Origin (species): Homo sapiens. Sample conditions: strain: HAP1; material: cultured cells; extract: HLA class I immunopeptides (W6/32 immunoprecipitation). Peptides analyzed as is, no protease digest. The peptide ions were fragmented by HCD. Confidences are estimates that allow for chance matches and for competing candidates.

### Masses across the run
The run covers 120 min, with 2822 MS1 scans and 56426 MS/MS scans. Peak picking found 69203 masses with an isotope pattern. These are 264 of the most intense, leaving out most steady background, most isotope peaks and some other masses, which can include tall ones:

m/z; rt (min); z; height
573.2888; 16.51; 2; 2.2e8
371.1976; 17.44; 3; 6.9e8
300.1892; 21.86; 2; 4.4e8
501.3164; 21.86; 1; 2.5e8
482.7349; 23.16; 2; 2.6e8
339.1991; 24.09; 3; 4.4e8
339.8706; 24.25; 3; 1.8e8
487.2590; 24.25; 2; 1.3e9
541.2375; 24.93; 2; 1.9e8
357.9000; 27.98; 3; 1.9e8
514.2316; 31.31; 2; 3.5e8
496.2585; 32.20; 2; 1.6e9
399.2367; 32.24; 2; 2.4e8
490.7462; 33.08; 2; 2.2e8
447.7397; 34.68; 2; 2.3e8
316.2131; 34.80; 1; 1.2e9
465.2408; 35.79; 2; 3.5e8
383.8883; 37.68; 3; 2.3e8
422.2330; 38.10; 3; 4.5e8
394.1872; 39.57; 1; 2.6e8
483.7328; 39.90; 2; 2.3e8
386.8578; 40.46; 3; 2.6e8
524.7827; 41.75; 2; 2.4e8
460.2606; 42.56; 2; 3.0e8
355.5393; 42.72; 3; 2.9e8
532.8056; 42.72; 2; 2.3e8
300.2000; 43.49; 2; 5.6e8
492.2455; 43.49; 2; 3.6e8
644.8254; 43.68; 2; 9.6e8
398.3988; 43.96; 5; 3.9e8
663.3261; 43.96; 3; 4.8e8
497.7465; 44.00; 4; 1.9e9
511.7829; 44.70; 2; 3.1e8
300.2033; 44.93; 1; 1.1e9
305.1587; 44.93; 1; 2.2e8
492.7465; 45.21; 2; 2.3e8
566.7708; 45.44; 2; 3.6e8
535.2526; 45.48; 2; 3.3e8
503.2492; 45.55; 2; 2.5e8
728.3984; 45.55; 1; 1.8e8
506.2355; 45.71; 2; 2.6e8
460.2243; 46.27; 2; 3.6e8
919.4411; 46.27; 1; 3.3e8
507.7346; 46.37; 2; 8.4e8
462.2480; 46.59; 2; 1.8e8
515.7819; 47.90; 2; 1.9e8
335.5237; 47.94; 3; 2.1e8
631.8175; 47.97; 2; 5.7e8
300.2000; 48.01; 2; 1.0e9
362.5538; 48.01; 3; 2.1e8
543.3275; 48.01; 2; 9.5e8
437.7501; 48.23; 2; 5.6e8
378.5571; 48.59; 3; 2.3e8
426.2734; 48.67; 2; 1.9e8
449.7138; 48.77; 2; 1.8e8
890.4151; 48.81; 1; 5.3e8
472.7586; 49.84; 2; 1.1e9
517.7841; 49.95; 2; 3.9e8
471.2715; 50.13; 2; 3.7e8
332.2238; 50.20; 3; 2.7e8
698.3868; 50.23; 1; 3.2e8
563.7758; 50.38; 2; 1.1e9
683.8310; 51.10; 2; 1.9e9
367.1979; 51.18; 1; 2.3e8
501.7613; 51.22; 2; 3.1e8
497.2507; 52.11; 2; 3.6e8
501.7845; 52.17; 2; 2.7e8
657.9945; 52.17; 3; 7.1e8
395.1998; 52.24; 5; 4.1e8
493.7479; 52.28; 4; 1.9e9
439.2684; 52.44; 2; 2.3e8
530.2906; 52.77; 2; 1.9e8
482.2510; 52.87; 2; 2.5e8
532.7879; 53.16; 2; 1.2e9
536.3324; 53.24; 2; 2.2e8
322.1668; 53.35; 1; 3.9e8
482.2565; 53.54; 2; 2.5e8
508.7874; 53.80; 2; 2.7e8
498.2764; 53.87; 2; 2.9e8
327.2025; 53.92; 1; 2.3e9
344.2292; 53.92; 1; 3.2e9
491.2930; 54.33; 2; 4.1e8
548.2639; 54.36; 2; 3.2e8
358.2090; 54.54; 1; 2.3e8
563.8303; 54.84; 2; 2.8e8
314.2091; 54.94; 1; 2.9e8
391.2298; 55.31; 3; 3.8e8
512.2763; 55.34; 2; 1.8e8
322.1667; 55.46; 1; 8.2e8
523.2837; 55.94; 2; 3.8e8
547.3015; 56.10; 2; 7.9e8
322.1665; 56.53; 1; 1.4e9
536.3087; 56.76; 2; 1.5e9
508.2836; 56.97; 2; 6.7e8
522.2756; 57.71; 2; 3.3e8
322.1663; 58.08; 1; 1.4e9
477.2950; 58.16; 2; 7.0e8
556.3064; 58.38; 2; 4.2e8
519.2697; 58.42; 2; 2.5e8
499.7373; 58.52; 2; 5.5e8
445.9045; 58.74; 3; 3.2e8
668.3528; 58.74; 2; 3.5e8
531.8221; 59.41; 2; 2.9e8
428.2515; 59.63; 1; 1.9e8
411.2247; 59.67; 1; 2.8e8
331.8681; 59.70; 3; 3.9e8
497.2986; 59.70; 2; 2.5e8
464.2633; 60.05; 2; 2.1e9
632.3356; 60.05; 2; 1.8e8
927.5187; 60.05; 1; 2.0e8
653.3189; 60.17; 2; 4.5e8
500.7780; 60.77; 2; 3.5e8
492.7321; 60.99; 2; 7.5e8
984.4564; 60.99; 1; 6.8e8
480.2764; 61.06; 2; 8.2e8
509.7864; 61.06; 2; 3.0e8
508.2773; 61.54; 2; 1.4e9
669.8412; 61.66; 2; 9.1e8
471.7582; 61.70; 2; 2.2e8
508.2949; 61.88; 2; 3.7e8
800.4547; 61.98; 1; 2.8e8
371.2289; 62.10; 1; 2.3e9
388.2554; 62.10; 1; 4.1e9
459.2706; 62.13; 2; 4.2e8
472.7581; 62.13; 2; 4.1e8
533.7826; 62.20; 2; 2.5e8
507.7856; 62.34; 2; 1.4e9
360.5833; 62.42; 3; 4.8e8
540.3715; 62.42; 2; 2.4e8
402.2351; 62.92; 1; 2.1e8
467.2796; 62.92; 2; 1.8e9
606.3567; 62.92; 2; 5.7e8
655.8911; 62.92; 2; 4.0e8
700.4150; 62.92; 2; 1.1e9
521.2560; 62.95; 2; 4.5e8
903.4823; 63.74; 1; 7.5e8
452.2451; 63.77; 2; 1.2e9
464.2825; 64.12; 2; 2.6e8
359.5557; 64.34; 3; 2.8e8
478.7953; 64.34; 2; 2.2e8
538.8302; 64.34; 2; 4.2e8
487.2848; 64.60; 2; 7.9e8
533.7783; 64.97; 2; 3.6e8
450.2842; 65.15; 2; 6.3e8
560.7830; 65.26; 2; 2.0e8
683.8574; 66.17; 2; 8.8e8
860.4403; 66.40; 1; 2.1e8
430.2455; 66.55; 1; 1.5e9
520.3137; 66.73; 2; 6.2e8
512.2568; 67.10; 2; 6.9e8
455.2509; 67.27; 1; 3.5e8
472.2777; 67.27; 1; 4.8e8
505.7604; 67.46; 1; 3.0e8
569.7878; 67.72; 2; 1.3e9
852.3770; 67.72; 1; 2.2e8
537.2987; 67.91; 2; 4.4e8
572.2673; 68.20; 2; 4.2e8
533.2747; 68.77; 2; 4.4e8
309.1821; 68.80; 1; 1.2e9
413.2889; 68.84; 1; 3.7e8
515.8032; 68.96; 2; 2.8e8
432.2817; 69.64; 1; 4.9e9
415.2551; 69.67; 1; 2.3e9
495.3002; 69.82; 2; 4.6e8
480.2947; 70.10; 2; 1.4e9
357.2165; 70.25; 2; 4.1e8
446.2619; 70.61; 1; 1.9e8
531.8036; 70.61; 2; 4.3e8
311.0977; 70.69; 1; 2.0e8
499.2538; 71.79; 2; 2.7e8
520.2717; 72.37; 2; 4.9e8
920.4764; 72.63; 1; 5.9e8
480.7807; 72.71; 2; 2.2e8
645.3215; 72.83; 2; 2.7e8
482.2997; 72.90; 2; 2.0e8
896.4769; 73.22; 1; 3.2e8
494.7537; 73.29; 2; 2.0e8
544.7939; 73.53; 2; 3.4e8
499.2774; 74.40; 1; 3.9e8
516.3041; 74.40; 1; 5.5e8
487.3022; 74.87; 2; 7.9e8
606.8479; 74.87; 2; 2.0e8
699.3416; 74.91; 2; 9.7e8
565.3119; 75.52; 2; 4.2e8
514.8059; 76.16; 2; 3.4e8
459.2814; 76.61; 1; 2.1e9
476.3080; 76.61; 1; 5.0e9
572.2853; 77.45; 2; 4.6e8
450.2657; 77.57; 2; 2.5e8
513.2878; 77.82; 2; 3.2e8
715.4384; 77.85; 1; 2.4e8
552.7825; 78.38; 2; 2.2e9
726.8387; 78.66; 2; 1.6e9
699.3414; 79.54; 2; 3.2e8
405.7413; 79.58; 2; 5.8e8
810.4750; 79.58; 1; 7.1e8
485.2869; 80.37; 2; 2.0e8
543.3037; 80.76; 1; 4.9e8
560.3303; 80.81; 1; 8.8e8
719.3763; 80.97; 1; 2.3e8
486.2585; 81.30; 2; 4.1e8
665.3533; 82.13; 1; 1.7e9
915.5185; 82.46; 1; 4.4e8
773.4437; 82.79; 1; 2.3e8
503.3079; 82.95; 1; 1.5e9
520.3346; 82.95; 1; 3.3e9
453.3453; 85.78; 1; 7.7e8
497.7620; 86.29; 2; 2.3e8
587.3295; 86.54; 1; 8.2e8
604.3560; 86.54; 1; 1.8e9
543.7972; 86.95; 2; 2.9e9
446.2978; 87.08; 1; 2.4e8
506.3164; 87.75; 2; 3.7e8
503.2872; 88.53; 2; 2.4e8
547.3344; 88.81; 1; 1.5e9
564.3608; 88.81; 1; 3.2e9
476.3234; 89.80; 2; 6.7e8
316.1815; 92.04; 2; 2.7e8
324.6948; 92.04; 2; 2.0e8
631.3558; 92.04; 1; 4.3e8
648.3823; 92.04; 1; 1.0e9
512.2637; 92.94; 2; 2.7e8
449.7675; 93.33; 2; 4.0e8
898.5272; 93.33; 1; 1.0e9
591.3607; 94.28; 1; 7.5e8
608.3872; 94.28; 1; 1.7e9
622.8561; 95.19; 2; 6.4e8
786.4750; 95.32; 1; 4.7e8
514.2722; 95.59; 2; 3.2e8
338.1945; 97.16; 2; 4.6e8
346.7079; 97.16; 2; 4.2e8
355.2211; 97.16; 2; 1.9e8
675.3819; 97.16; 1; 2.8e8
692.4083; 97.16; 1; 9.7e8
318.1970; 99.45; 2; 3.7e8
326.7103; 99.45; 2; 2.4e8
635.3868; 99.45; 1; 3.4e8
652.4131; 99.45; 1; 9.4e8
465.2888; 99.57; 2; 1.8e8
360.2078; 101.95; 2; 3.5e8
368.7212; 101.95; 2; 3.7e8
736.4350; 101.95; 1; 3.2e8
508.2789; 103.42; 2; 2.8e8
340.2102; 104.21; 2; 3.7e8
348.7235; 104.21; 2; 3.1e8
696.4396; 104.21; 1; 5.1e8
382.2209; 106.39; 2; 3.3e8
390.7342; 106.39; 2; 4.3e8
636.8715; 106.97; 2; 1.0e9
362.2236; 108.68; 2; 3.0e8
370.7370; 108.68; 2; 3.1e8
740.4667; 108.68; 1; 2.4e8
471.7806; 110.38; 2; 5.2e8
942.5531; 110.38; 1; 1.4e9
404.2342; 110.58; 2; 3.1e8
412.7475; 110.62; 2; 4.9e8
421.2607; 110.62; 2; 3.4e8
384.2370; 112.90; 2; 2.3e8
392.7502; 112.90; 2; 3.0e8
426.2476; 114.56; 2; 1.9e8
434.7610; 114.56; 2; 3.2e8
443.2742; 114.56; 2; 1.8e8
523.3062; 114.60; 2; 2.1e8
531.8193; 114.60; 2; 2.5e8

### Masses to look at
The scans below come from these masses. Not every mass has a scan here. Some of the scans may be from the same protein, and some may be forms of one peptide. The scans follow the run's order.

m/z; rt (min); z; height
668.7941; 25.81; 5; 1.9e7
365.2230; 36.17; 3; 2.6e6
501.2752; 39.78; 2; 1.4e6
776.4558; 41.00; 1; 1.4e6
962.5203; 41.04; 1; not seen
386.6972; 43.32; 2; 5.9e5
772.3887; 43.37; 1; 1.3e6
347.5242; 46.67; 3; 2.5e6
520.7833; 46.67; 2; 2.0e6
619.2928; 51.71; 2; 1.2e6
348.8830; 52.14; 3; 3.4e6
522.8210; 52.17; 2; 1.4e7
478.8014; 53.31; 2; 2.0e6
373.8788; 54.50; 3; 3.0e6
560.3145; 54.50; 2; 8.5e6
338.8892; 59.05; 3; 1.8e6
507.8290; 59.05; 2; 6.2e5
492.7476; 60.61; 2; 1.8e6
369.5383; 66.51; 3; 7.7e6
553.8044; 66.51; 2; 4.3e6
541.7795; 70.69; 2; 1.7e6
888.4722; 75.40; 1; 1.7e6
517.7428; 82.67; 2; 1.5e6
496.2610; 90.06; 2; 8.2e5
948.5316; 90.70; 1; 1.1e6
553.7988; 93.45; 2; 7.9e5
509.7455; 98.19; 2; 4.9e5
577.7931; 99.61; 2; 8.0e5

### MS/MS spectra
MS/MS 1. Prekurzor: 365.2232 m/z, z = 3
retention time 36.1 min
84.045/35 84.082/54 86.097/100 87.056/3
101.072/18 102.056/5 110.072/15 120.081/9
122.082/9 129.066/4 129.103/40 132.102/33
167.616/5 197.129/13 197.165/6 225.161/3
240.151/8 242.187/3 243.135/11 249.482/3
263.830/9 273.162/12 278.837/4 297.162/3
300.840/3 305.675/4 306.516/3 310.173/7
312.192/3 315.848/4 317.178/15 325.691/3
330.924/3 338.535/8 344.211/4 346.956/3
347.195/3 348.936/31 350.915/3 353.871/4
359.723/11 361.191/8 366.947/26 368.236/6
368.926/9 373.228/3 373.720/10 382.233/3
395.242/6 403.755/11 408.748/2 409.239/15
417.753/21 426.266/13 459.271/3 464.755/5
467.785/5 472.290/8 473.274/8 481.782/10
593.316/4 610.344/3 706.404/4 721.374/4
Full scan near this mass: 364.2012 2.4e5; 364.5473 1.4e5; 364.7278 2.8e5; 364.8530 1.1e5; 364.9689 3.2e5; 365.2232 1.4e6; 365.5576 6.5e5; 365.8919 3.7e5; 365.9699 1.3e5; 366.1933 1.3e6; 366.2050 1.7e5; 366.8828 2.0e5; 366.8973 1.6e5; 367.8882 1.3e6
Fragment annotation: y1 = 132.102, b2 = 242.187, b5++ = 325.691, b6++ = 382.233, b7++ = 417.753, b8++ = 481.782, y2-NH3 = 243.135, b2-NH3 = 225.161, b5-NH3++ = 317.178, b6-H2O++ = 373.228, b6-NH3++ = 373.720, b7-H2O++ = 408.748, b7-NH3++ = 409.239, b8-NH3++ = 473.274, immonium Q-NH3 = 84.045, immonium K-NH3 = 84.082, immonium L/I = 86.097, immonium Q = 101.072, immonium H = 110.072
Ranking:
1) KLHDRLAQL 0.80
2) KLRHDLAQL 0.20
From: Inner nuclear membrane protein Man1 (LEMD3, Q9Y2U8), if the peptide is right

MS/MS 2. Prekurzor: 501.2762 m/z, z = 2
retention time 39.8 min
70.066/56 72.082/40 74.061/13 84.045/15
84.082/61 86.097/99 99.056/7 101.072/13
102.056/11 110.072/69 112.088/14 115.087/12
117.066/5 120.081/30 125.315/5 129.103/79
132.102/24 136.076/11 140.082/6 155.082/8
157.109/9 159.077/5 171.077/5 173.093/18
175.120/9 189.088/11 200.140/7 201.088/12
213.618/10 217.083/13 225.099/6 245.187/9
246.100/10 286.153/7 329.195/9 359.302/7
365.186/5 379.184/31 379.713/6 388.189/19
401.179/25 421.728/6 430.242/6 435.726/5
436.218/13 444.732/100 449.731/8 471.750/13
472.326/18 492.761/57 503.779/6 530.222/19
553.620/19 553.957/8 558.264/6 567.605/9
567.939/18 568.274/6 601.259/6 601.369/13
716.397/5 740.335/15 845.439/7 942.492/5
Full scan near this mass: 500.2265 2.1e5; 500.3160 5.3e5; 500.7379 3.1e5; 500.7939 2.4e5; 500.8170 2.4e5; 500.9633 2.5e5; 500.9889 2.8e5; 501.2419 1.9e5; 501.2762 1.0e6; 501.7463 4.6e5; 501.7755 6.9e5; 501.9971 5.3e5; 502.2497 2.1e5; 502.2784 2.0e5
Fragment annotation: y1 = 132.102, y2 = 245.187, y4 = 472.326, y5 = 601.369, y6 = 716.397, y7 = 845.439, b2 = 286.153, b3 = 401.179, b4 = 530.222, b5 = 601.259, b6++ = 379.184, b7++ = 435.726, b6-NH3 = 740.335, p-NH3++ = 492.761, immonium E-H2O = 84.045, immonium L/I = 86.097, immonium E = 102.056, immonium R-NH3 = 112.088
Ranking:
1) REDEARLL 0.99
From: Na(+)/H(+) exchange regulatory cofactor NHE-RF2 (NHERF2, Q15599)

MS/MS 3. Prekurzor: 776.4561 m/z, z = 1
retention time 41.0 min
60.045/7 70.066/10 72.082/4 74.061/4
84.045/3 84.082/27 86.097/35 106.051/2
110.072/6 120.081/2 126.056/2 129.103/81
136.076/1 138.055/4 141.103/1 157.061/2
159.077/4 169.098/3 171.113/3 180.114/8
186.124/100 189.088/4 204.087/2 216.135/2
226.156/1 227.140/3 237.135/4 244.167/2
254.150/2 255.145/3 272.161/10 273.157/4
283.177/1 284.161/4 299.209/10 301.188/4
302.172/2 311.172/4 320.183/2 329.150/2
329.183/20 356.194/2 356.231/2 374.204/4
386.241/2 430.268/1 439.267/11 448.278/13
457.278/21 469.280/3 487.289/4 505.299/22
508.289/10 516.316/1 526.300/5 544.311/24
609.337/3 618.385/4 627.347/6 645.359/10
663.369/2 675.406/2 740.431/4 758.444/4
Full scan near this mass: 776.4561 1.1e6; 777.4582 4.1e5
Fragment annotation: y3 = 320.183, y4 = 448.278, y5 = 505.299, y6 = 618.385, y7 = 675.406, b2 = 159.077, b3 = 272.161, b4 = 329.183, b5 = 457.278, b6 = 544.311, b7 = 645.359, y3-H2O = 302.172, y4-H2O = 430.268, y5-H2O = 487.289, b4-H2O = 311.172, b5-H2O = 439.267, b6-H2O = 526.300, b7-H2O = 627.347, a1 = 74.061, a3 = 244.167, a4 = 301.188, a6 = 516.316, p-H2O = 758.444, int(GKS-H2O) = 255.145, int(GKS) = 273.157, int(LGK) = 299.209, int(GLGK) = 356.231, int(GKST) = 374.204, int(LGKS) = 386.241, immonium S = 60.045, immonium K-NH3 = 84.082, immonium L/I = 86.097
Ranking:
1) TGLGKSTL 0.50
2) TGIGKSTL 0.50
From: Septin-8 (SEPTIN8, Q92599) (or a close relative)

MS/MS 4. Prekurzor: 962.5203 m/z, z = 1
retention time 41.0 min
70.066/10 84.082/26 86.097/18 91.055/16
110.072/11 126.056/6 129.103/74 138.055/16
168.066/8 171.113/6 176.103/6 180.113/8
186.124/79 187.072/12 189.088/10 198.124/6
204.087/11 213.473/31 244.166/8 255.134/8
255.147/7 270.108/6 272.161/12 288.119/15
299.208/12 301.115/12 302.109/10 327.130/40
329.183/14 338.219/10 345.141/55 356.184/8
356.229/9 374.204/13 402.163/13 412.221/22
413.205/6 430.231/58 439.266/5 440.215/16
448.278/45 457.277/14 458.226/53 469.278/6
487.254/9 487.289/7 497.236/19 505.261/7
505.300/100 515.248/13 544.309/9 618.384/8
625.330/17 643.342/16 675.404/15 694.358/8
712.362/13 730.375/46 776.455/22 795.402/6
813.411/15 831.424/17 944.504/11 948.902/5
Fragment annotation: y4 = 448.278, y5 = 505.300, y6 = 618.384, y7 = 675.404, y8 = 776.455, b2 = 187.072, b3 = 288.119, b4 = 345.141, b5 = 458.226, b6 = 515.248, b7 = 643.342, b8 = 730.375, b9 = 831.424, y5-H2O = 487.289, b5-H2O = 440.215, b6-H2O = 497.236, b7-H2O = 625.330, b8-H2O = 712.362, b9-H2O = 813.411, a5 = 430.231, a6 = 487.254, p-H2O = 944.504, int(GL) = 171.113, int(GK) = 186.124, int(ST) = 189.088, int(TGL) = 272.161, int(LGK) = 299.208, int(TGLG) = 329.183, int(GLGK) = 356.229, int(GKST) = 374.204, immonium K-NH3 = 84.082, immonium L/I = 86.097
Ranking:
1) GETGLGKSTL 0.50
2) GETGIGKSTL 0.50
From: Septin-8 (SEPTIN8, Q92599) (or a close relative)

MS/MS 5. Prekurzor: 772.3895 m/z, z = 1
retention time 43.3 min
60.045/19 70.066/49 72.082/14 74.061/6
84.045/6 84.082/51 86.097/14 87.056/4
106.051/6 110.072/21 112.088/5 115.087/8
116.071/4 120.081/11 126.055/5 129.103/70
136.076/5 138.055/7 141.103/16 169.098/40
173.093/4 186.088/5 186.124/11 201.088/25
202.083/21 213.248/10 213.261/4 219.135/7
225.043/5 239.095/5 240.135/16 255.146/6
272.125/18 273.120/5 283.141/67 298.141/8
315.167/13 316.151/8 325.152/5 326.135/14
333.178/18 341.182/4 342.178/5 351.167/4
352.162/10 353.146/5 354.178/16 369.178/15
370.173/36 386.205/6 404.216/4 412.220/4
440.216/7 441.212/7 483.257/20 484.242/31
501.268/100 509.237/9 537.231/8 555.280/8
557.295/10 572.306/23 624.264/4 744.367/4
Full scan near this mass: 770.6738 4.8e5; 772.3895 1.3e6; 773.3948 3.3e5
Fragment annotation: y2 = 219.135, y3 = 333.178, y4 = 404.216, y5 = 501.268, y6 = 572.306, b2 = 201.088, b3 = 272.125, b4 = 369.178, b5 = 440.216, y3-H2O = 315.167, y4-H2O = 386.205, y5-H2O = 483.257, y5-NH3 = 484.242, y6-NH3 = 555.280, b4-H2O = 351.167, b6-NH3 = 537.231, b7-NH3 = 624.264, a2 = 173.093, a4 = 341.182, a5 = 412.220, int(APA) = 240.135, int(ANS) = 273.120, int(PAN) = 283.141, int(EAP) = 298.141, int(APAN) = 354.178, int(PANS) = 370.173, immonium S = 60.045, immonium P = 70.066, immonium E-H2O = 84.045, immonium L/I = 86.097, immonium N = 87.056
Ranking:
1) AEAPANSL 0.99
From: Mitochondrial antiviral-signaling protein (MAVS, Q7Z434)

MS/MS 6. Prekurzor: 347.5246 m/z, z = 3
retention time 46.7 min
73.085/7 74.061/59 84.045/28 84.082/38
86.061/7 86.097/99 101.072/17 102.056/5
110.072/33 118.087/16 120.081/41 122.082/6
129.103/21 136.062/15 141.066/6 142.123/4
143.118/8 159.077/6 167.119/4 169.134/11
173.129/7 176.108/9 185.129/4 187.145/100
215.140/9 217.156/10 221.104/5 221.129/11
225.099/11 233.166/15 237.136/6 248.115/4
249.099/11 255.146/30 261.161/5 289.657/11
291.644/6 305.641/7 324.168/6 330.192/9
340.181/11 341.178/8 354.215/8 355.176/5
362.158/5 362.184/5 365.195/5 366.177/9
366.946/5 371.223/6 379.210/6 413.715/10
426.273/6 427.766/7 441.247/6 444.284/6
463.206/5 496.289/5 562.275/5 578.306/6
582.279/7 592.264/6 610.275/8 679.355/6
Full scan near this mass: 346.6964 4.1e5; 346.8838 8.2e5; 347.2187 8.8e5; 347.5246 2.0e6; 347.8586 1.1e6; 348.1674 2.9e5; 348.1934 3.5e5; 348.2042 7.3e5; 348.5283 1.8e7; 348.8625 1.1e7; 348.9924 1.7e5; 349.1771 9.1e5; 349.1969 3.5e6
Fragment annotation: y1 = 118.087, y2 = 217.156, y3 = 354.215, y4 = 441.247, y4++ = 221.129, y5 = 578.306, y5++ = 289.657, y6 = 679.355, y6++ = 340.181, y7++ = 413.715, b2 = 215.140, a1 = 74.061, a2 = 187.145, int(HS) = 225.099, int(LF-CO) = 233.166, int(HV) = 237.136, int(LF) = 261.161, int(SHV) = 324.168, int(HSH) = 362.158, int(THSH) = 463.206, immonium L/I = 86.097, immonium H = 110.072, immonium F = 120.081
Ranking:
1) TLFTHSHVV 0.99
From: Serine/threonine-protein kinase 36 (STK36, Q9NRP7)

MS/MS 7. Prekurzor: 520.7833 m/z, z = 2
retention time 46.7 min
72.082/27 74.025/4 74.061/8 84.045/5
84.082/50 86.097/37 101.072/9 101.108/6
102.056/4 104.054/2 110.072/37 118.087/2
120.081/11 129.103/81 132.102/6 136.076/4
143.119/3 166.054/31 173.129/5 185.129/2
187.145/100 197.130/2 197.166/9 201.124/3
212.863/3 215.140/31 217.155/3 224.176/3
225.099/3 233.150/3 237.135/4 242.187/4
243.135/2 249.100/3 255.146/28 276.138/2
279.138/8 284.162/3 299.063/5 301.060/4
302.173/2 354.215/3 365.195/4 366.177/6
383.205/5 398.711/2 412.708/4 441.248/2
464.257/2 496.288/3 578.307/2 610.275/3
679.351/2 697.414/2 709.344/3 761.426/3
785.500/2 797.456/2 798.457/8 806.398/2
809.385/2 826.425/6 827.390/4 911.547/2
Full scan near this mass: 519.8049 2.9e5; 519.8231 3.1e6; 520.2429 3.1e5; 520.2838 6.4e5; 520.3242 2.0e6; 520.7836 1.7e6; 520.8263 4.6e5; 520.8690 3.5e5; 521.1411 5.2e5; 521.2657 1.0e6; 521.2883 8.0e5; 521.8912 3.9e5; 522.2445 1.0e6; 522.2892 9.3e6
Same neutral mass as scan 6, in a different charge state and at about the same time. Recurring here: scan 6's b2, y1, y2, y3, y4, y5 and y6.
Fragment annotation: y1 = 118.087, y2 = 217.155, y3 = 354.215, y4 = 441.248, y5 = 578.307, y6 = 679.351, y7 = 826.425, b2 = 215.140, b7++ = 412.708, b2-H2O = 197.130, b7-H2O = 806.398, a1 = 74.061, a2 = 187.145, int(HS) = 225.099, int(HV) = 237.135, immonium V = 72.082, immonium L/I = 86.097, immonium H = 110.072, immonium F = 120.081
Ranking:
1) TLFTHSHVV 0.99
From: Serine/threonine-protein kinase 36 (STK36, Q9NRP7)

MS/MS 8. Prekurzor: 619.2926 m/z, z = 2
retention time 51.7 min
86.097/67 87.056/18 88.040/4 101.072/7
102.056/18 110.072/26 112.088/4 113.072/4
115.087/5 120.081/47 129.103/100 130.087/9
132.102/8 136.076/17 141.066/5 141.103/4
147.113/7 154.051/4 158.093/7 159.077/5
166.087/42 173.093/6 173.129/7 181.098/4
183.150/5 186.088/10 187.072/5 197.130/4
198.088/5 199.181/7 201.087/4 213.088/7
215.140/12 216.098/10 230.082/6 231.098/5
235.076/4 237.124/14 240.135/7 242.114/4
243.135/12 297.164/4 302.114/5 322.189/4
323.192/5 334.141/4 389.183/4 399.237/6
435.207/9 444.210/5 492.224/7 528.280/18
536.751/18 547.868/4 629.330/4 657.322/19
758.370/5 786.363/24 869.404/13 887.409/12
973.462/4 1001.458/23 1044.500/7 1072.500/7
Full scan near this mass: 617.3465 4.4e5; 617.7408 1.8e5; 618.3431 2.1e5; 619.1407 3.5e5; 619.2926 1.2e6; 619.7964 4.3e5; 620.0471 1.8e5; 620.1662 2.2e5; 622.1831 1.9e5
Fragment annotation: y1 = 166.087, y2 = 237.124, b3 = 399.237, b4 = 528.280, b5 = 657.322, b6 = 786.363, b7 = 887.409, b7++ = 444.210, b8 = 1001.458, b9 = 1072.500, b9++ = 536.751, y3-NH3 = 334.141, b7-H2O = 869.404, b7-H2O++ = 435.207, b8-H2O++ = 492.224, a5 = 629.330, a6 = 758.370, a8 = 973.462, a9 = 1044.500, int(NA-CO) = 158.093, int(NA) = 186.088, int(TN-H2O) = 198.088, int(ET-H2O) = 213.088, int(EL-CO) = 215.140, int(TN) = 216.098, int(ET) = 231.098, int(EL) = 243.135, immonium L/I = 86.097, immonium N = 87.056, immonium E = 102.056, immonium R-NH3 = 112.088, immonium F = 120.081
Ranking:
1) RELEEETNAF 0.99
From: Septin-8 (SEPTIN8, Q92599)

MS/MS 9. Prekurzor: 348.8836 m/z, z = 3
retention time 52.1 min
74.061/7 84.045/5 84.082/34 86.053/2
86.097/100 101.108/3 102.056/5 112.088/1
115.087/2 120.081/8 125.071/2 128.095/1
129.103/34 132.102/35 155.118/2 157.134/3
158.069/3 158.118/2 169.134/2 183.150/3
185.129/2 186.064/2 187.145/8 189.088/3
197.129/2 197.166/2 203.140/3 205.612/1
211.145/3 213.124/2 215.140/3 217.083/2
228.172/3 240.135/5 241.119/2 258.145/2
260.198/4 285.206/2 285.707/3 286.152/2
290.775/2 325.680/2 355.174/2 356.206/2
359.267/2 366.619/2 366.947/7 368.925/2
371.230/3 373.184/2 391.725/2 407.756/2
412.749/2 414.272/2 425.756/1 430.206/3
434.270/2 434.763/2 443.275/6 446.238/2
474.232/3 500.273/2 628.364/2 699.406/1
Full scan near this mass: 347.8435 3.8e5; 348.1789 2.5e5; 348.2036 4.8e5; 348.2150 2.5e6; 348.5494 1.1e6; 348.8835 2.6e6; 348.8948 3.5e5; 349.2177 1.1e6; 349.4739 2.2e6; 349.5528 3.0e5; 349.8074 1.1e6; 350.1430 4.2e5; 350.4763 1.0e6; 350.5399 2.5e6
Fragment annotation: y1 = 132.102, y2 = 203.140, b2 = 258.145, b3 = 371.230, b4 = 500.273, b5 = 628.364, y2-H2O = 185.129, b2-H2O = 240.135, b2-NH3 = 241.119, b6-H2O++ = 356.206, b7-H2O++ = 412.749, a1 = 101.108, int(TL-CO) = 187.145, int(TL-H2O) = 197.129, int(TL) = 215.140, int(KTLA) = 414.272, immonium T = 74.061, immonium E-H2O = 84.045, immonium K-NH3 = 84.082, immonium L/I = 86.097, immonium E = 102.056
Ranking:
1) KELEKTLAL 0.99
From: LYR motif-containing protein 2 (LYRM2, Q9NU23)

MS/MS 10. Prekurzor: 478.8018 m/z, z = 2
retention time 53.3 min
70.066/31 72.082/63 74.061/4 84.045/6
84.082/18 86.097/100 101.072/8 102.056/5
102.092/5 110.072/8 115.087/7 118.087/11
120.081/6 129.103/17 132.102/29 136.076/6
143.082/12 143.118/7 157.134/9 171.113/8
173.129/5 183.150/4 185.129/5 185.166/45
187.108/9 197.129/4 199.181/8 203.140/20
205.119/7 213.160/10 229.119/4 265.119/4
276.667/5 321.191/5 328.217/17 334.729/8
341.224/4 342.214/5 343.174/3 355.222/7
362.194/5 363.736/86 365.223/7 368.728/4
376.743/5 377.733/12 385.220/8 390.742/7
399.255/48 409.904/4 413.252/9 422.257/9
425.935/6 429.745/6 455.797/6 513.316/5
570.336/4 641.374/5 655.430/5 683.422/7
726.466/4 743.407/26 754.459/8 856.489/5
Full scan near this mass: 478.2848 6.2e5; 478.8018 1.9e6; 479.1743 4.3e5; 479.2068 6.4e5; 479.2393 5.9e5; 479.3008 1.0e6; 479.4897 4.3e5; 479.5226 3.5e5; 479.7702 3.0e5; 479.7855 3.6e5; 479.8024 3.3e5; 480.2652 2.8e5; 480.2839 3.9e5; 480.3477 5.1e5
Fragment annotation: y1 = 132.102, y2 = 203.140, b3 = 385.220, b4 = 513.316, b5 = 570.336, b6 = 683.422, b6++ = 342.214, b7 = 754.459, b7++ = 377.733, b8++ = 413.252, y2-H2O = 185.129, b5-H2O++ = 276.667, b7-H2O++ = 368.728, a6 = 655.430, a7 = 726.466, immonium K-NH3 = 84.082, immonium L/I = 86.097
Ranking:
1) RLDKGLAAL 0.99
From: 4'-phosphopantetheine phosphatase (PANK4, Q9NVE7)

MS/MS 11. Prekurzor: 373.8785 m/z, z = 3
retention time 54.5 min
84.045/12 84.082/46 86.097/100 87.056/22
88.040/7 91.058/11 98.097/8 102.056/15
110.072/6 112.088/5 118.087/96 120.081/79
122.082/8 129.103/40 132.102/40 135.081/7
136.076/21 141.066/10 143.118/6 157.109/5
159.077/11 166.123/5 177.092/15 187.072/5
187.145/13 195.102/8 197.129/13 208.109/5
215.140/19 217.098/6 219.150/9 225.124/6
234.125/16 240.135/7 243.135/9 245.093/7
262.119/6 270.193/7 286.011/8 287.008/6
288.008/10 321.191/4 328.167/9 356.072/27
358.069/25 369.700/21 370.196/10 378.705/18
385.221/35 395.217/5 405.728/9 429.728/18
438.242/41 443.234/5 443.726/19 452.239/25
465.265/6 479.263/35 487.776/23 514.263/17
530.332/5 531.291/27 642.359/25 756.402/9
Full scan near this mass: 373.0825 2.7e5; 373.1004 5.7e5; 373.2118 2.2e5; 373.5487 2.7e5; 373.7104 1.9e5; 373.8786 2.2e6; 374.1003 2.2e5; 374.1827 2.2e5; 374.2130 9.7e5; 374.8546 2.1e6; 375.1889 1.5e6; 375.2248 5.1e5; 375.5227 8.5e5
Fragment annotation: y1 = 118.087, b2 = 270.193, b3 = 385.221, b4 = 514.263, b5 = 642.359, b6 = 756.402, b6++ = 378.705, b7++ = 452.239, b6-H2O++ = 369.700, b7-H2O++ = 443.234, b7-NH3++ = 443.726, int(NF-CO) = 234.125, int(NF) = 262.119, immonium E-H2O = 84.045, immonium K-NH3 = 84.082, immonium L/I = 86.097, immonium N = 87.056, immonium D = 88.040, immonium E = 102.056, immonium R-NH3 = 112.088, immonium F = 120.081
Ranking:
1) RIDEKNFVV 0.99
From: UV excision repair protein RAD23 homolog A (RAD23A, P54725)

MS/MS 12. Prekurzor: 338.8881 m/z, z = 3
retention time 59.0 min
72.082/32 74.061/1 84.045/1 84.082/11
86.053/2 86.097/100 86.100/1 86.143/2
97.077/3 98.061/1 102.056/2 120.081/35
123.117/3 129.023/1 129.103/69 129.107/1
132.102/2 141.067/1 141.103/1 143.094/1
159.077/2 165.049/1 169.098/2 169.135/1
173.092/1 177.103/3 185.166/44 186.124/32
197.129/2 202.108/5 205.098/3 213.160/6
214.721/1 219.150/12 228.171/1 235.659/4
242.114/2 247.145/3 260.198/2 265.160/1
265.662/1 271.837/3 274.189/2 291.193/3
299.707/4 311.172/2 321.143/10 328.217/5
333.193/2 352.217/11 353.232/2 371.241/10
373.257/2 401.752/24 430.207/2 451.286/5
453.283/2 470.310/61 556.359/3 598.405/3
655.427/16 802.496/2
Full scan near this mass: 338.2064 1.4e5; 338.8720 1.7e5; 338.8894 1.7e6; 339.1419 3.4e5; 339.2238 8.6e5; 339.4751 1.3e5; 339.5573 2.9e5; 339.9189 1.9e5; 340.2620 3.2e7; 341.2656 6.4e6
Fragment annotation: y2 = 274.189, y3 = 373.257, y4 = 470.310, y4++ = 235.659, y5 = 598.405, y5++ = 299.707, y6 = 655.427, y6++ = 328.217, y7 = 802.496, y7++ = 401.752, y8++ = 451.286, b2 = 213.160, b7++ = 371.241, y4-NH3 = 453.283, y5-NH3++ = 291.193, a2 = 185.166, int(PV-CO) = 169.135, int(FG-CO) = 177.103, int(GK) = 186.124, int(PV) = 197.129, int(FG) = 205.098, int(VF-CO) = 219.150, int(VF) = 247.145, int(FGK) = 333.193, int(PVR) = 353.232, immonium V = 72.082, immonium K-NH3 = 84.082, immonium L/I = 86.097, immonium F = 120.081
Ranking:
1) LVFGKPVRV 0.99
From: Matrin-3 (MATR3, P43243)

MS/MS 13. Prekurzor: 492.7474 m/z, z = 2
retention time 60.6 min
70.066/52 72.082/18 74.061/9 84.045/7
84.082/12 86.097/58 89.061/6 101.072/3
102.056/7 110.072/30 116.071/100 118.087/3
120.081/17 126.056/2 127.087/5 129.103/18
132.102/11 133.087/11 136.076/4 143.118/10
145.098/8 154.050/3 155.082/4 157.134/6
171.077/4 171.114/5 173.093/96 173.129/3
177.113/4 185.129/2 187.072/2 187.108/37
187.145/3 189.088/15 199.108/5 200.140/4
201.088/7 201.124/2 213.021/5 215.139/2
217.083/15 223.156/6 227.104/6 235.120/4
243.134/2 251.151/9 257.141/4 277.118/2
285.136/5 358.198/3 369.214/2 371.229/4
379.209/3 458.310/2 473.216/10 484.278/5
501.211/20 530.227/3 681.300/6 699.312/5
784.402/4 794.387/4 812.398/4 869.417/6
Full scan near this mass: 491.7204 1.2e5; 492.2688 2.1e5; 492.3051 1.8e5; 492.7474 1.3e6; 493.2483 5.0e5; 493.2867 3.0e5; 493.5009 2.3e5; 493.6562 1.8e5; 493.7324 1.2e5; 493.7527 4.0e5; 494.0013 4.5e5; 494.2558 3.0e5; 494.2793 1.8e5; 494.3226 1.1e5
Fragment annotation: y1 = 116.071, y2 = 173.093, y5 = 484.278, b2 = 217.083, b4 = 501.211, b6 = 699.312, b7 = 812.398, b8 = 869.417, y2-H2O = 155.082, y4-H2O = 369.214, b6-H2O = 681.300, b7-H2O = 794.387, a2 = 189.088, a4 = 473.216, a7 = 784.402, int(LG-CO) = 143.118, int(LG) = 171.114, int(TL-CO) = 187.145, int(PT) = 199.108, int(TL) = 215.139, int(HP) = 235.120, int(FH-CO) = 257.141, int(EF) = 277.118, int(FH) = 285.136, immonium P = 70.066, immonium T = 74.061, immonium E-H2O = 84.045, immonium L/I = 86.097, immonium E = 102.056, immonium H = 110.072, immonium F = 120.081
Ranking:
1) SEFHPTLGP 0.99
From: GATOR1 complex protein NPRL2 (NPRL2, Q8WTW4)

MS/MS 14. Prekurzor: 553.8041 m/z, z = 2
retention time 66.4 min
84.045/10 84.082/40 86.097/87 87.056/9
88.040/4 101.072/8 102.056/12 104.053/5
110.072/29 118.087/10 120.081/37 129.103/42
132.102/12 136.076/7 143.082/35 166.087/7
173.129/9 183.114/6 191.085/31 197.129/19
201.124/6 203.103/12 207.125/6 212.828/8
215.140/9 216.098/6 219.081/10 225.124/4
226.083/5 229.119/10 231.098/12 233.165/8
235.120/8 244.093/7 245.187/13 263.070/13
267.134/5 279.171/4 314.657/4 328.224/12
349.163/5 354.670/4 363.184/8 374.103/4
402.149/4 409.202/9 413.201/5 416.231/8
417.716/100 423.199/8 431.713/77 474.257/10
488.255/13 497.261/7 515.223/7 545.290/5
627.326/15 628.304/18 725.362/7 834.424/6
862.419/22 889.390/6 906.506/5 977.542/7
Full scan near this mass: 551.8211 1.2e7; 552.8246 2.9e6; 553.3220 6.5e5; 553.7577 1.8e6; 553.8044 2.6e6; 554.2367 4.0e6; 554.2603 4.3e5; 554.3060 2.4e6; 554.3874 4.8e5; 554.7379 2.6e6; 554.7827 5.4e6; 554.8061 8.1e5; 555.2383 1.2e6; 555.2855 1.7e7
Fragment annotation: y1 = 132.102, y2 = 245.187, b2 = 244.093, b4 = 515.223, b5 = 628.304, b5++ = 314.657, b6 = 725.362, b6++ = 363.184, b7 = 862.419, b7++ = 431.713, b8++ = 488.255, b2-H2O = 226.083, b6-NH3++ = 354.670, b7-NH3++ = 423.199, a1 = 87.056, a2 = 216.098, a7 = 834.424, p-NH3++ = 545.290, immonium E-H2O = 84.045, immonium L/I = 86.097, immonium D = 88.040, immonium E = 102.056, immonium H = 110.072
Ranking:
1) NEDRLPHLL 0.99
From: Replication factor C subunit 5 (RFC5, P40937)

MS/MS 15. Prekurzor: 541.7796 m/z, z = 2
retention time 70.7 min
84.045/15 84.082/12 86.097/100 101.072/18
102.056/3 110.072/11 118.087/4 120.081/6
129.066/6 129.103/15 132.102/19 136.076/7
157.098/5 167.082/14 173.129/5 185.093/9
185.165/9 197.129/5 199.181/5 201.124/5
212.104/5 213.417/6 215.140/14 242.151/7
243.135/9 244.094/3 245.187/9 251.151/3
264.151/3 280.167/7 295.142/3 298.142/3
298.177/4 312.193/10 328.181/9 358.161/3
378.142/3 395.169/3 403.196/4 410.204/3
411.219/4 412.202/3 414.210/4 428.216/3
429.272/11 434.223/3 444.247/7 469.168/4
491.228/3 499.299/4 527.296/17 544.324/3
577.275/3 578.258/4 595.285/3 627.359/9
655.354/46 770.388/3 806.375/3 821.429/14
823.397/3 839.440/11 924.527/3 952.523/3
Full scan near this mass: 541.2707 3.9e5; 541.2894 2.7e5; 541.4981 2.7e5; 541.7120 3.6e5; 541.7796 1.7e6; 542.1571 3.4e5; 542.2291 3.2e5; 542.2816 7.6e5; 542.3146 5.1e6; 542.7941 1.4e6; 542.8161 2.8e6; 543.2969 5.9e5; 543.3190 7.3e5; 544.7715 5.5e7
Fragment annotation: y1 = 132.102, b3 = 395.169, b5 = 595.285, b7 = 823.397, b7++ = 412.202, y2-H2O = 242.151, y2-NH3 = 243.135, y3-NH3 = 358.161, b3-NH3 = 378.142, b4-NH3 = 491.228, b5-H2O = 577.275, b5-NH3 = 578.258, b7-NH3 = 806.375, b7-H2O++ = 403.196, a1 = 101.072, immonium E-H2O = 84.045, immonium L/I = 86.097, immonium E = 102.056, immonium H = 110.072
Ranking:
1) QEHLSLDQL 0.99
From: Autophagy-related protein 2 homolog A (ATG2A, Q2TAZ0)
Looks chimeric with: REAGIQPSLL [z=2] - y2 = 245.187, b4 = 414.210, y4 = 429.272, b5 = 527.296, b6 = 655.354, b8 = 839.440, b9 = 952.523

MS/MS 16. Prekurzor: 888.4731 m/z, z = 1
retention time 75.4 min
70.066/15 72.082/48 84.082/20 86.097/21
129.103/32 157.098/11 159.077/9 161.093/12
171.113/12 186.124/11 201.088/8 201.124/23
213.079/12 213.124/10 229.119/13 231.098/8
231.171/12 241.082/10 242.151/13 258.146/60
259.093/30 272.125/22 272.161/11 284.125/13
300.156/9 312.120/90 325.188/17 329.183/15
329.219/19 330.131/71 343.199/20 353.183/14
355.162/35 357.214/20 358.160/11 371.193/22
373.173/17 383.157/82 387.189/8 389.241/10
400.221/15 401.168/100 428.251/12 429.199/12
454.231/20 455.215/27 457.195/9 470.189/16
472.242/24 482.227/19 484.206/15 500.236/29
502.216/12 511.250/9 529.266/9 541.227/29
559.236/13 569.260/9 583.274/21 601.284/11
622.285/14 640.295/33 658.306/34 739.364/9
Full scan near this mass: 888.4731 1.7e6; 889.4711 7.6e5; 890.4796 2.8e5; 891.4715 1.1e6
Fragment annotation: y2 = 231.171, y4 = 389.241, b2 = 259.093, b3 = 330.131, b4 = 401.168, b5 = 500.236, b6 = 601.284, b7 = 658.306, b4-H2O = 383.157, b5-H2O = 482.227, b6-H2O = 583.274, b7-H2O = 640.295, b8-H2O = 739.364, a2 = 231.098, a4 = 373.173, a5 = 472.242, int(AAV) = 242.151, int(VTG) = 258.146, int(EAA) = 272.125, int(AVT) = 272.161, int(AVTG) = 329.183, int(AAVT) = 343.199, int(VTGV) = 357.214, int(EAAV) = 371.193, immonium V = 72.082, immonium L/I = 86.097
Ranking:
1) EEAAVTGVL 0.99
From: DISP complex protein LRCH3 (LRCH3, Q96II8)

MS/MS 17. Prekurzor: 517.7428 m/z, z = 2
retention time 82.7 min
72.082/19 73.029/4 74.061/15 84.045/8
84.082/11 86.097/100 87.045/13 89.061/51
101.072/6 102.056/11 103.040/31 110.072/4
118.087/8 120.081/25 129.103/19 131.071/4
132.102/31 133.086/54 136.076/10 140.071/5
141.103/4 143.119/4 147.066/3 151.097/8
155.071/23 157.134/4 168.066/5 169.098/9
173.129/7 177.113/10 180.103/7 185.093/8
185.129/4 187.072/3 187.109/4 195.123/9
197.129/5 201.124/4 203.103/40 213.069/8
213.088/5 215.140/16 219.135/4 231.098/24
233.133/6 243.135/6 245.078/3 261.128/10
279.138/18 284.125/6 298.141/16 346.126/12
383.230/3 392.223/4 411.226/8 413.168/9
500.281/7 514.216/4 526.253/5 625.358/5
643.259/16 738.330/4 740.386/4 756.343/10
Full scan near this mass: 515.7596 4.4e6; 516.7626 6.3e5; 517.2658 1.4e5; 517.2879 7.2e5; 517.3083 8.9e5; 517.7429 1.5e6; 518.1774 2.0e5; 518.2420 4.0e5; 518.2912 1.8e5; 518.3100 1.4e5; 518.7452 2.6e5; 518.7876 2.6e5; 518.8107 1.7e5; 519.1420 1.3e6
Fragment annotation: y1 = 132.102, y2 = 279.138, y3 = 392.223, b2 = 231.098, b3 = 346.126, b5 = 514.216, b6 = 643.259, b7 = 756.343, y2-CH4SO = 215.140, y2-H2O = 261.128, y6-CH4SO = 625.358, y7-CH4SO = 740.386, b2-H2O = 213.088, b7-H2O = 738.330, a1 = 74.061, a2 = 203.103, int(DPA) = 284.125, int(PAE) = 298.141, int(PAEL) = 411.226, int(EDPA) = 413.168, immonium E-H2O = 84.045, immonium L/I = 86.097, immonium E = 102.056
Ranking:
1) TEDPAELM(ox)L 0.99
From: Ribosomal biogenesis protein LAS1L (LAS1L, Q9Y4W2)

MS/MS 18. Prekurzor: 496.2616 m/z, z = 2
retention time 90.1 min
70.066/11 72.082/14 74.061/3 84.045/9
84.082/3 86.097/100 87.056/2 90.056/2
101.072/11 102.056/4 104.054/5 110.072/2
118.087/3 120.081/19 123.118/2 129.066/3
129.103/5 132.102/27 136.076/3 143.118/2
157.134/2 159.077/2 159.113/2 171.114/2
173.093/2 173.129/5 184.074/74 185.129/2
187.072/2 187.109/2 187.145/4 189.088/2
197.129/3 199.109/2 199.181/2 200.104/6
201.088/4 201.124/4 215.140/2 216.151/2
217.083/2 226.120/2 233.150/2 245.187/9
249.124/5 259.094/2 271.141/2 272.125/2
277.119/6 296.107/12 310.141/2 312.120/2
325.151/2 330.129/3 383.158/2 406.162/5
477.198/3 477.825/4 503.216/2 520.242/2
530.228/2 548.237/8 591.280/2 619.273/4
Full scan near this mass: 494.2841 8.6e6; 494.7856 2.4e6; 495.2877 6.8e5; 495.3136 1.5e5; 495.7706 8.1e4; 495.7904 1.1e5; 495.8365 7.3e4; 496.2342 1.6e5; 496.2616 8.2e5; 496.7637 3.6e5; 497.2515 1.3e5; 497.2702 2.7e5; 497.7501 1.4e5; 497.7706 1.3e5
Fragment annotation: y1 = 132.102, y2 = 245.187, b2 = 277.119, b3 = 406.162, b4 = 477.198, b5 = 548.237, b6 = 619.273, b5-H2O = 530.228, a2 = 249.124, a5 = 520.242, a6 = 591.280, int(EA-CO) = 173.093, int(AQ) = 200.104, int(EA) = 201.088, int(EE) = 259.094, int(AAQ) = 271.141, int(EAA) = 272.125, int(EEA-H2O) = 312.120, int(EEA) = 330.129, immonium E-H2O = 84.045, immonium L/I = 86.097, immonium Q = 101.072, immonium E = 102.056, immonium F = 120.081
Ranking:
1) FEEAAAQLL 0.99
From: General transcription factor 3C polypeptide 4 (GTF3C4, Q9UKN8)

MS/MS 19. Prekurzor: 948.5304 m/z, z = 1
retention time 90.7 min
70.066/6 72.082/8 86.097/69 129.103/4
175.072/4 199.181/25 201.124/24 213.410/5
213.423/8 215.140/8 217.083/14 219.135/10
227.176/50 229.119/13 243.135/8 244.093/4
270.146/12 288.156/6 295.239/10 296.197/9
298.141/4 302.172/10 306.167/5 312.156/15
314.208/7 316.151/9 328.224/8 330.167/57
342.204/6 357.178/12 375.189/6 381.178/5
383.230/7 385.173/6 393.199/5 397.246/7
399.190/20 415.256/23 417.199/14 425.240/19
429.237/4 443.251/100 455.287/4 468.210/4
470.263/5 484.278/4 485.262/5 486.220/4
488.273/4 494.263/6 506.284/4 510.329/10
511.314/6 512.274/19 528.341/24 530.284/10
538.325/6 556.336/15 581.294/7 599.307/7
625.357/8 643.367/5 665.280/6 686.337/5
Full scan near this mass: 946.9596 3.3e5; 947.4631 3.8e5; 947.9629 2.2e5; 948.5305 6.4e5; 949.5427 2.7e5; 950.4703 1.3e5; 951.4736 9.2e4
Fragment annotation: y2 = 219.135, y3 = 306.167, y4 = 393.199, y5 = 506.284, b2 = 229.119, b3 = 342.204, b4 = 443.251, b5 = 556.336, b6 = 643.367, y3-H2O = 288.156, y4-H2O = 375.189, y5-H2O = 488.273, b4-H2O = 425.240, b5-H2O = 538.325, b6-H2O = 625.357, a2 = 201.124, a3 = 314.208, a4 = 415.256, a5 = 528.341, int(TLS) = 302.172, int(DIT-H2O) = 312.156, int(ITL) = 328.224, int(DIT) = 330.167, immonium L/I = 86.097
Ranking:
1) IDITLSSSL 0.80
2) ILTDISSSL 0.10

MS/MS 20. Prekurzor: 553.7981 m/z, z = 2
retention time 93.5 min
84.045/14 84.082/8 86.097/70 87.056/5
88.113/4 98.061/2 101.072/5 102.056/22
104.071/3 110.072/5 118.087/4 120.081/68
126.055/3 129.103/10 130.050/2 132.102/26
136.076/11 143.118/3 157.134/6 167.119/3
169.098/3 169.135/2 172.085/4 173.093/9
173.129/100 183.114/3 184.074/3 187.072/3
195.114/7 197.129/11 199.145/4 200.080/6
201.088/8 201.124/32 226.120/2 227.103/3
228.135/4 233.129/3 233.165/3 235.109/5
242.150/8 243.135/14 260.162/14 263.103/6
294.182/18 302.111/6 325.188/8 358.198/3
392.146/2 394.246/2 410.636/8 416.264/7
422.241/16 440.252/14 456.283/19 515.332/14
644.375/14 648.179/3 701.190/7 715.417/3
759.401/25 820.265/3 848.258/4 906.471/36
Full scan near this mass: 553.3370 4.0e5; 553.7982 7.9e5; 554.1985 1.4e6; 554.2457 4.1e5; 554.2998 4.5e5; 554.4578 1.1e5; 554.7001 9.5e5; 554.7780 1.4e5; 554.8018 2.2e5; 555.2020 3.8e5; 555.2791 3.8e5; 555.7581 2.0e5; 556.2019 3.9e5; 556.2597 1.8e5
Fragment annotation: y1 = 132.102, y2 = 260.162, y3 = 416.264, y4 = 515.332, y5 = 644.375, y6 = 759.401, y7 = 906.471, b2 = 201.124, y2-H2O = 242.150, y2-NH3 = 243.135, b2-H2O = 183.114, a2 = 173.129, int(FD-CO) = 235.109, int(FD) = 263.103, int(FDE) = 392.146, immonium E-H2O = 84.045, immonium L/I = 86.097, immonium Q = 101.072, immonium E = 102.056, immonium F = 120.081
Ranking:
1) SLFDEVRQI 0.99
From: Syntaxin-18 (STX18, Q9P2W9)

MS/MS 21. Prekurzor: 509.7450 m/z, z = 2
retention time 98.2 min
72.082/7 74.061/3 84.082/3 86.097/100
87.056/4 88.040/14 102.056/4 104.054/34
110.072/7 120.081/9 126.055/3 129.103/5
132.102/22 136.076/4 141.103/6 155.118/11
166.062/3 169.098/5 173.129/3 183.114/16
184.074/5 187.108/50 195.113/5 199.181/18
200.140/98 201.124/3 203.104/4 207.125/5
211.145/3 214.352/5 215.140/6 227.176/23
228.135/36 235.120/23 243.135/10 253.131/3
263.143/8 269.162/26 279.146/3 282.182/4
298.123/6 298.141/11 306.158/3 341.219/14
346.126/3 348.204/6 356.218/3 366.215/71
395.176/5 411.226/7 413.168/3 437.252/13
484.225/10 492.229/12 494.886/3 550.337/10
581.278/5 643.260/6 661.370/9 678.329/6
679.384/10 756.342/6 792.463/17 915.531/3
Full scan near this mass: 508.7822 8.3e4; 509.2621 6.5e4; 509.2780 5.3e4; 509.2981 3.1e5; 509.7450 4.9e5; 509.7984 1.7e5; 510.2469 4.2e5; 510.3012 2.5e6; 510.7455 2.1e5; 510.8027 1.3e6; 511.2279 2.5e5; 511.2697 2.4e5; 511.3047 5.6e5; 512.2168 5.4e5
Compared with scan 17, this peptide measures about 16.00 Da lighter. Recurring here: that scan's b3, b6, b7 and y1. Shifted by that mass: scan 17's y2 to 263.143.
Fragment annotation: y1 = 132.102, y2 = 263.143, b3 = 346.126, b6 = 643.260, b7 = 756.342, a1 = 74.061, a2 = 203.104, int(PAE) = 298.141, int(PAEL) = 411.226, int(EDPA) = 413.168, immonium L/I = 86.097, immonium D = 88.040, immonium E = 102.056, immonium M = 104.054
Ranking:
1) TEDPAELML 0.95
From: Ribosomal biogenesis protein LAS1L (LAS1L, Q9Y4W2)
Looks chimeric with: NLLEIAPHL [z=2] - b2 = 228.135, y2 = 269.162, b3 = 341.219, y3 = 366.215, y4 = 437.252, y5 = 550.337, y6 = 679.384, y7 = 792.463

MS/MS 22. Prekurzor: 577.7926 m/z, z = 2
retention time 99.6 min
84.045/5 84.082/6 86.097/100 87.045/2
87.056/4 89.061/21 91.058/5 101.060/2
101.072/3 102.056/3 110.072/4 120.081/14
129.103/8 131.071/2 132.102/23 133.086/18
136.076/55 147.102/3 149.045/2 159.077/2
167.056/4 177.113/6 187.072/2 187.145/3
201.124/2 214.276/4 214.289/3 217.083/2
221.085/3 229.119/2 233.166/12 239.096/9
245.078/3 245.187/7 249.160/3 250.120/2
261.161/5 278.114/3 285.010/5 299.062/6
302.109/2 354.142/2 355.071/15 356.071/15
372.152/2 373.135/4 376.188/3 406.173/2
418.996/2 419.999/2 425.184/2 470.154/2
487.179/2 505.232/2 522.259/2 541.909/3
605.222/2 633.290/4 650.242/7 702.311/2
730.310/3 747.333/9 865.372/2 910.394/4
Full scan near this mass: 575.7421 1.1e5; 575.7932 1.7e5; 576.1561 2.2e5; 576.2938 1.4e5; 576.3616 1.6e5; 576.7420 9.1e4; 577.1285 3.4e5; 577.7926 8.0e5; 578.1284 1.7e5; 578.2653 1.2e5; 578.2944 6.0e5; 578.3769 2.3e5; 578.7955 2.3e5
Fragment annotation: y1 = 132.102, y2 = 245.187, b2 = 261.161, b3 = 376.188, b4 = 505.232, b5 = 633.290, b6 = 747.333, b7 = 910.394, b6-NH3 = 730.310, a2 = 233.166, int(ID-CO) = 201.124, int(DE-CO) = 217.083, int(ID) = 229.119, int(DE) = 245.078, int(NY-CO) = 250.120, int(NY) = 278.114, int(EQN-H2O) = 354.142, int(EQN) = 372.152, int(DEQ) = 373.135, int(QNY) = 406.173, int(DEQN) = 487.179, immonium E-H2O = 84.045, immonium L/I = 86.097, immonium N = 87.056, immonium Q = 101.072, immonium E = 102.056, immonium F = 120.081, immonium Y = 136.076
Ranking:
1) FIDEQNYIL 0.99
From: PAX-interacting protein 1 (PAXIP1, Q6ZW49)

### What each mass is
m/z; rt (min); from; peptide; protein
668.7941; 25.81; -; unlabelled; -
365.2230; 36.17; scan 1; KLHDRLAQL (uncertain); LEMD3, if the peptide is right
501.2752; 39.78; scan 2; REDEARLL; NHERF2
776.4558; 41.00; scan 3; TGLGKSTL (I or L uncertain); SEPTIN8 (or a close relative)
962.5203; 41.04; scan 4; GETGLGKSTL (I or L uncertain); SEPTIN8 (or a close relative)
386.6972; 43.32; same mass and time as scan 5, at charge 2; AEAPANSL; MAVS
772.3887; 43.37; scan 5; AEAPANSL; MAVS
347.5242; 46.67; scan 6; TLFTHSHVV; STK36
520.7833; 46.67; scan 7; TLFTHSHVV; STK36
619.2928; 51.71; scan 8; RELEEETNAF; SEPTIN8
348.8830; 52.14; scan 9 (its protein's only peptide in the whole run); KELEKTLAL; LYRM2 (rests on one peptide)
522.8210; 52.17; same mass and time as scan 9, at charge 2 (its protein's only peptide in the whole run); KELEKTLAL; LYRM2 (rests on one peptide)
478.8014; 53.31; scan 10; RLDKGLAAL; PANK4
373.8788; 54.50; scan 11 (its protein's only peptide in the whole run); RIDEKNFVV; RAD23A (rests on one peptide)
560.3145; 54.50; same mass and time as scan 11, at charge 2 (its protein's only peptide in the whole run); RIDEKNFVV; RAD23A (rests on one peptide)
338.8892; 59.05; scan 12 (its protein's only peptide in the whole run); LVFGKPVRV; MATR3 (rests on one peptide)
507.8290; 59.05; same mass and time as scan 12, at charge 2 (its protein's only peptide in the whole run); LVFGKPVRV; MATR3 (rests on one peptide)
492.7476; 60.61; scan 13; SEFHPTLGP; NPRL2
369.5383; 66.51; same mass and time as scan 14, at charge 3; NEDRLPHLL; RFC5
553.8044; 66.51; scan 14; NEDRLPHLL; RFC5
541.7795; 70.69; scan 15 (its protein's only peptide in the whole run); QEHLSLDQL; ATG2A (rests on one peptide)
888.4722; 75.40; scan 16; EEAAVTGVL; LRCH3
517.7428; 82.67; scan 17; TEDPAELM(ox)L; LAS1L
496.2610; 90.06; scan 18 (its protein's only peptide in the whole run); FEEAAAQLL; GTF3C4 (rests on one peptide)
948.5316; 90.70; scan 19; IDITLSSSL (uncertain); -
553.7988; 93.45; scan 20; SLFDEVRQI; STX18
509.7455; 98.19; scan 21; TEDPAELML; LAS1L
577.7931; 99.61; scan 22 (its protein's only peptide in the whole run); FIDEQNYIL; PAXIP1 (rests on one peptide)

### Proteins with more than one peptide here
- Scans 3, 4 and 8: 3 peptides of Septin-8 (SEPTIN8, Q92599). These scans cover residues 51-60 and 389-398 of its 483 residues. 2 of the peptides could also come from a close relative.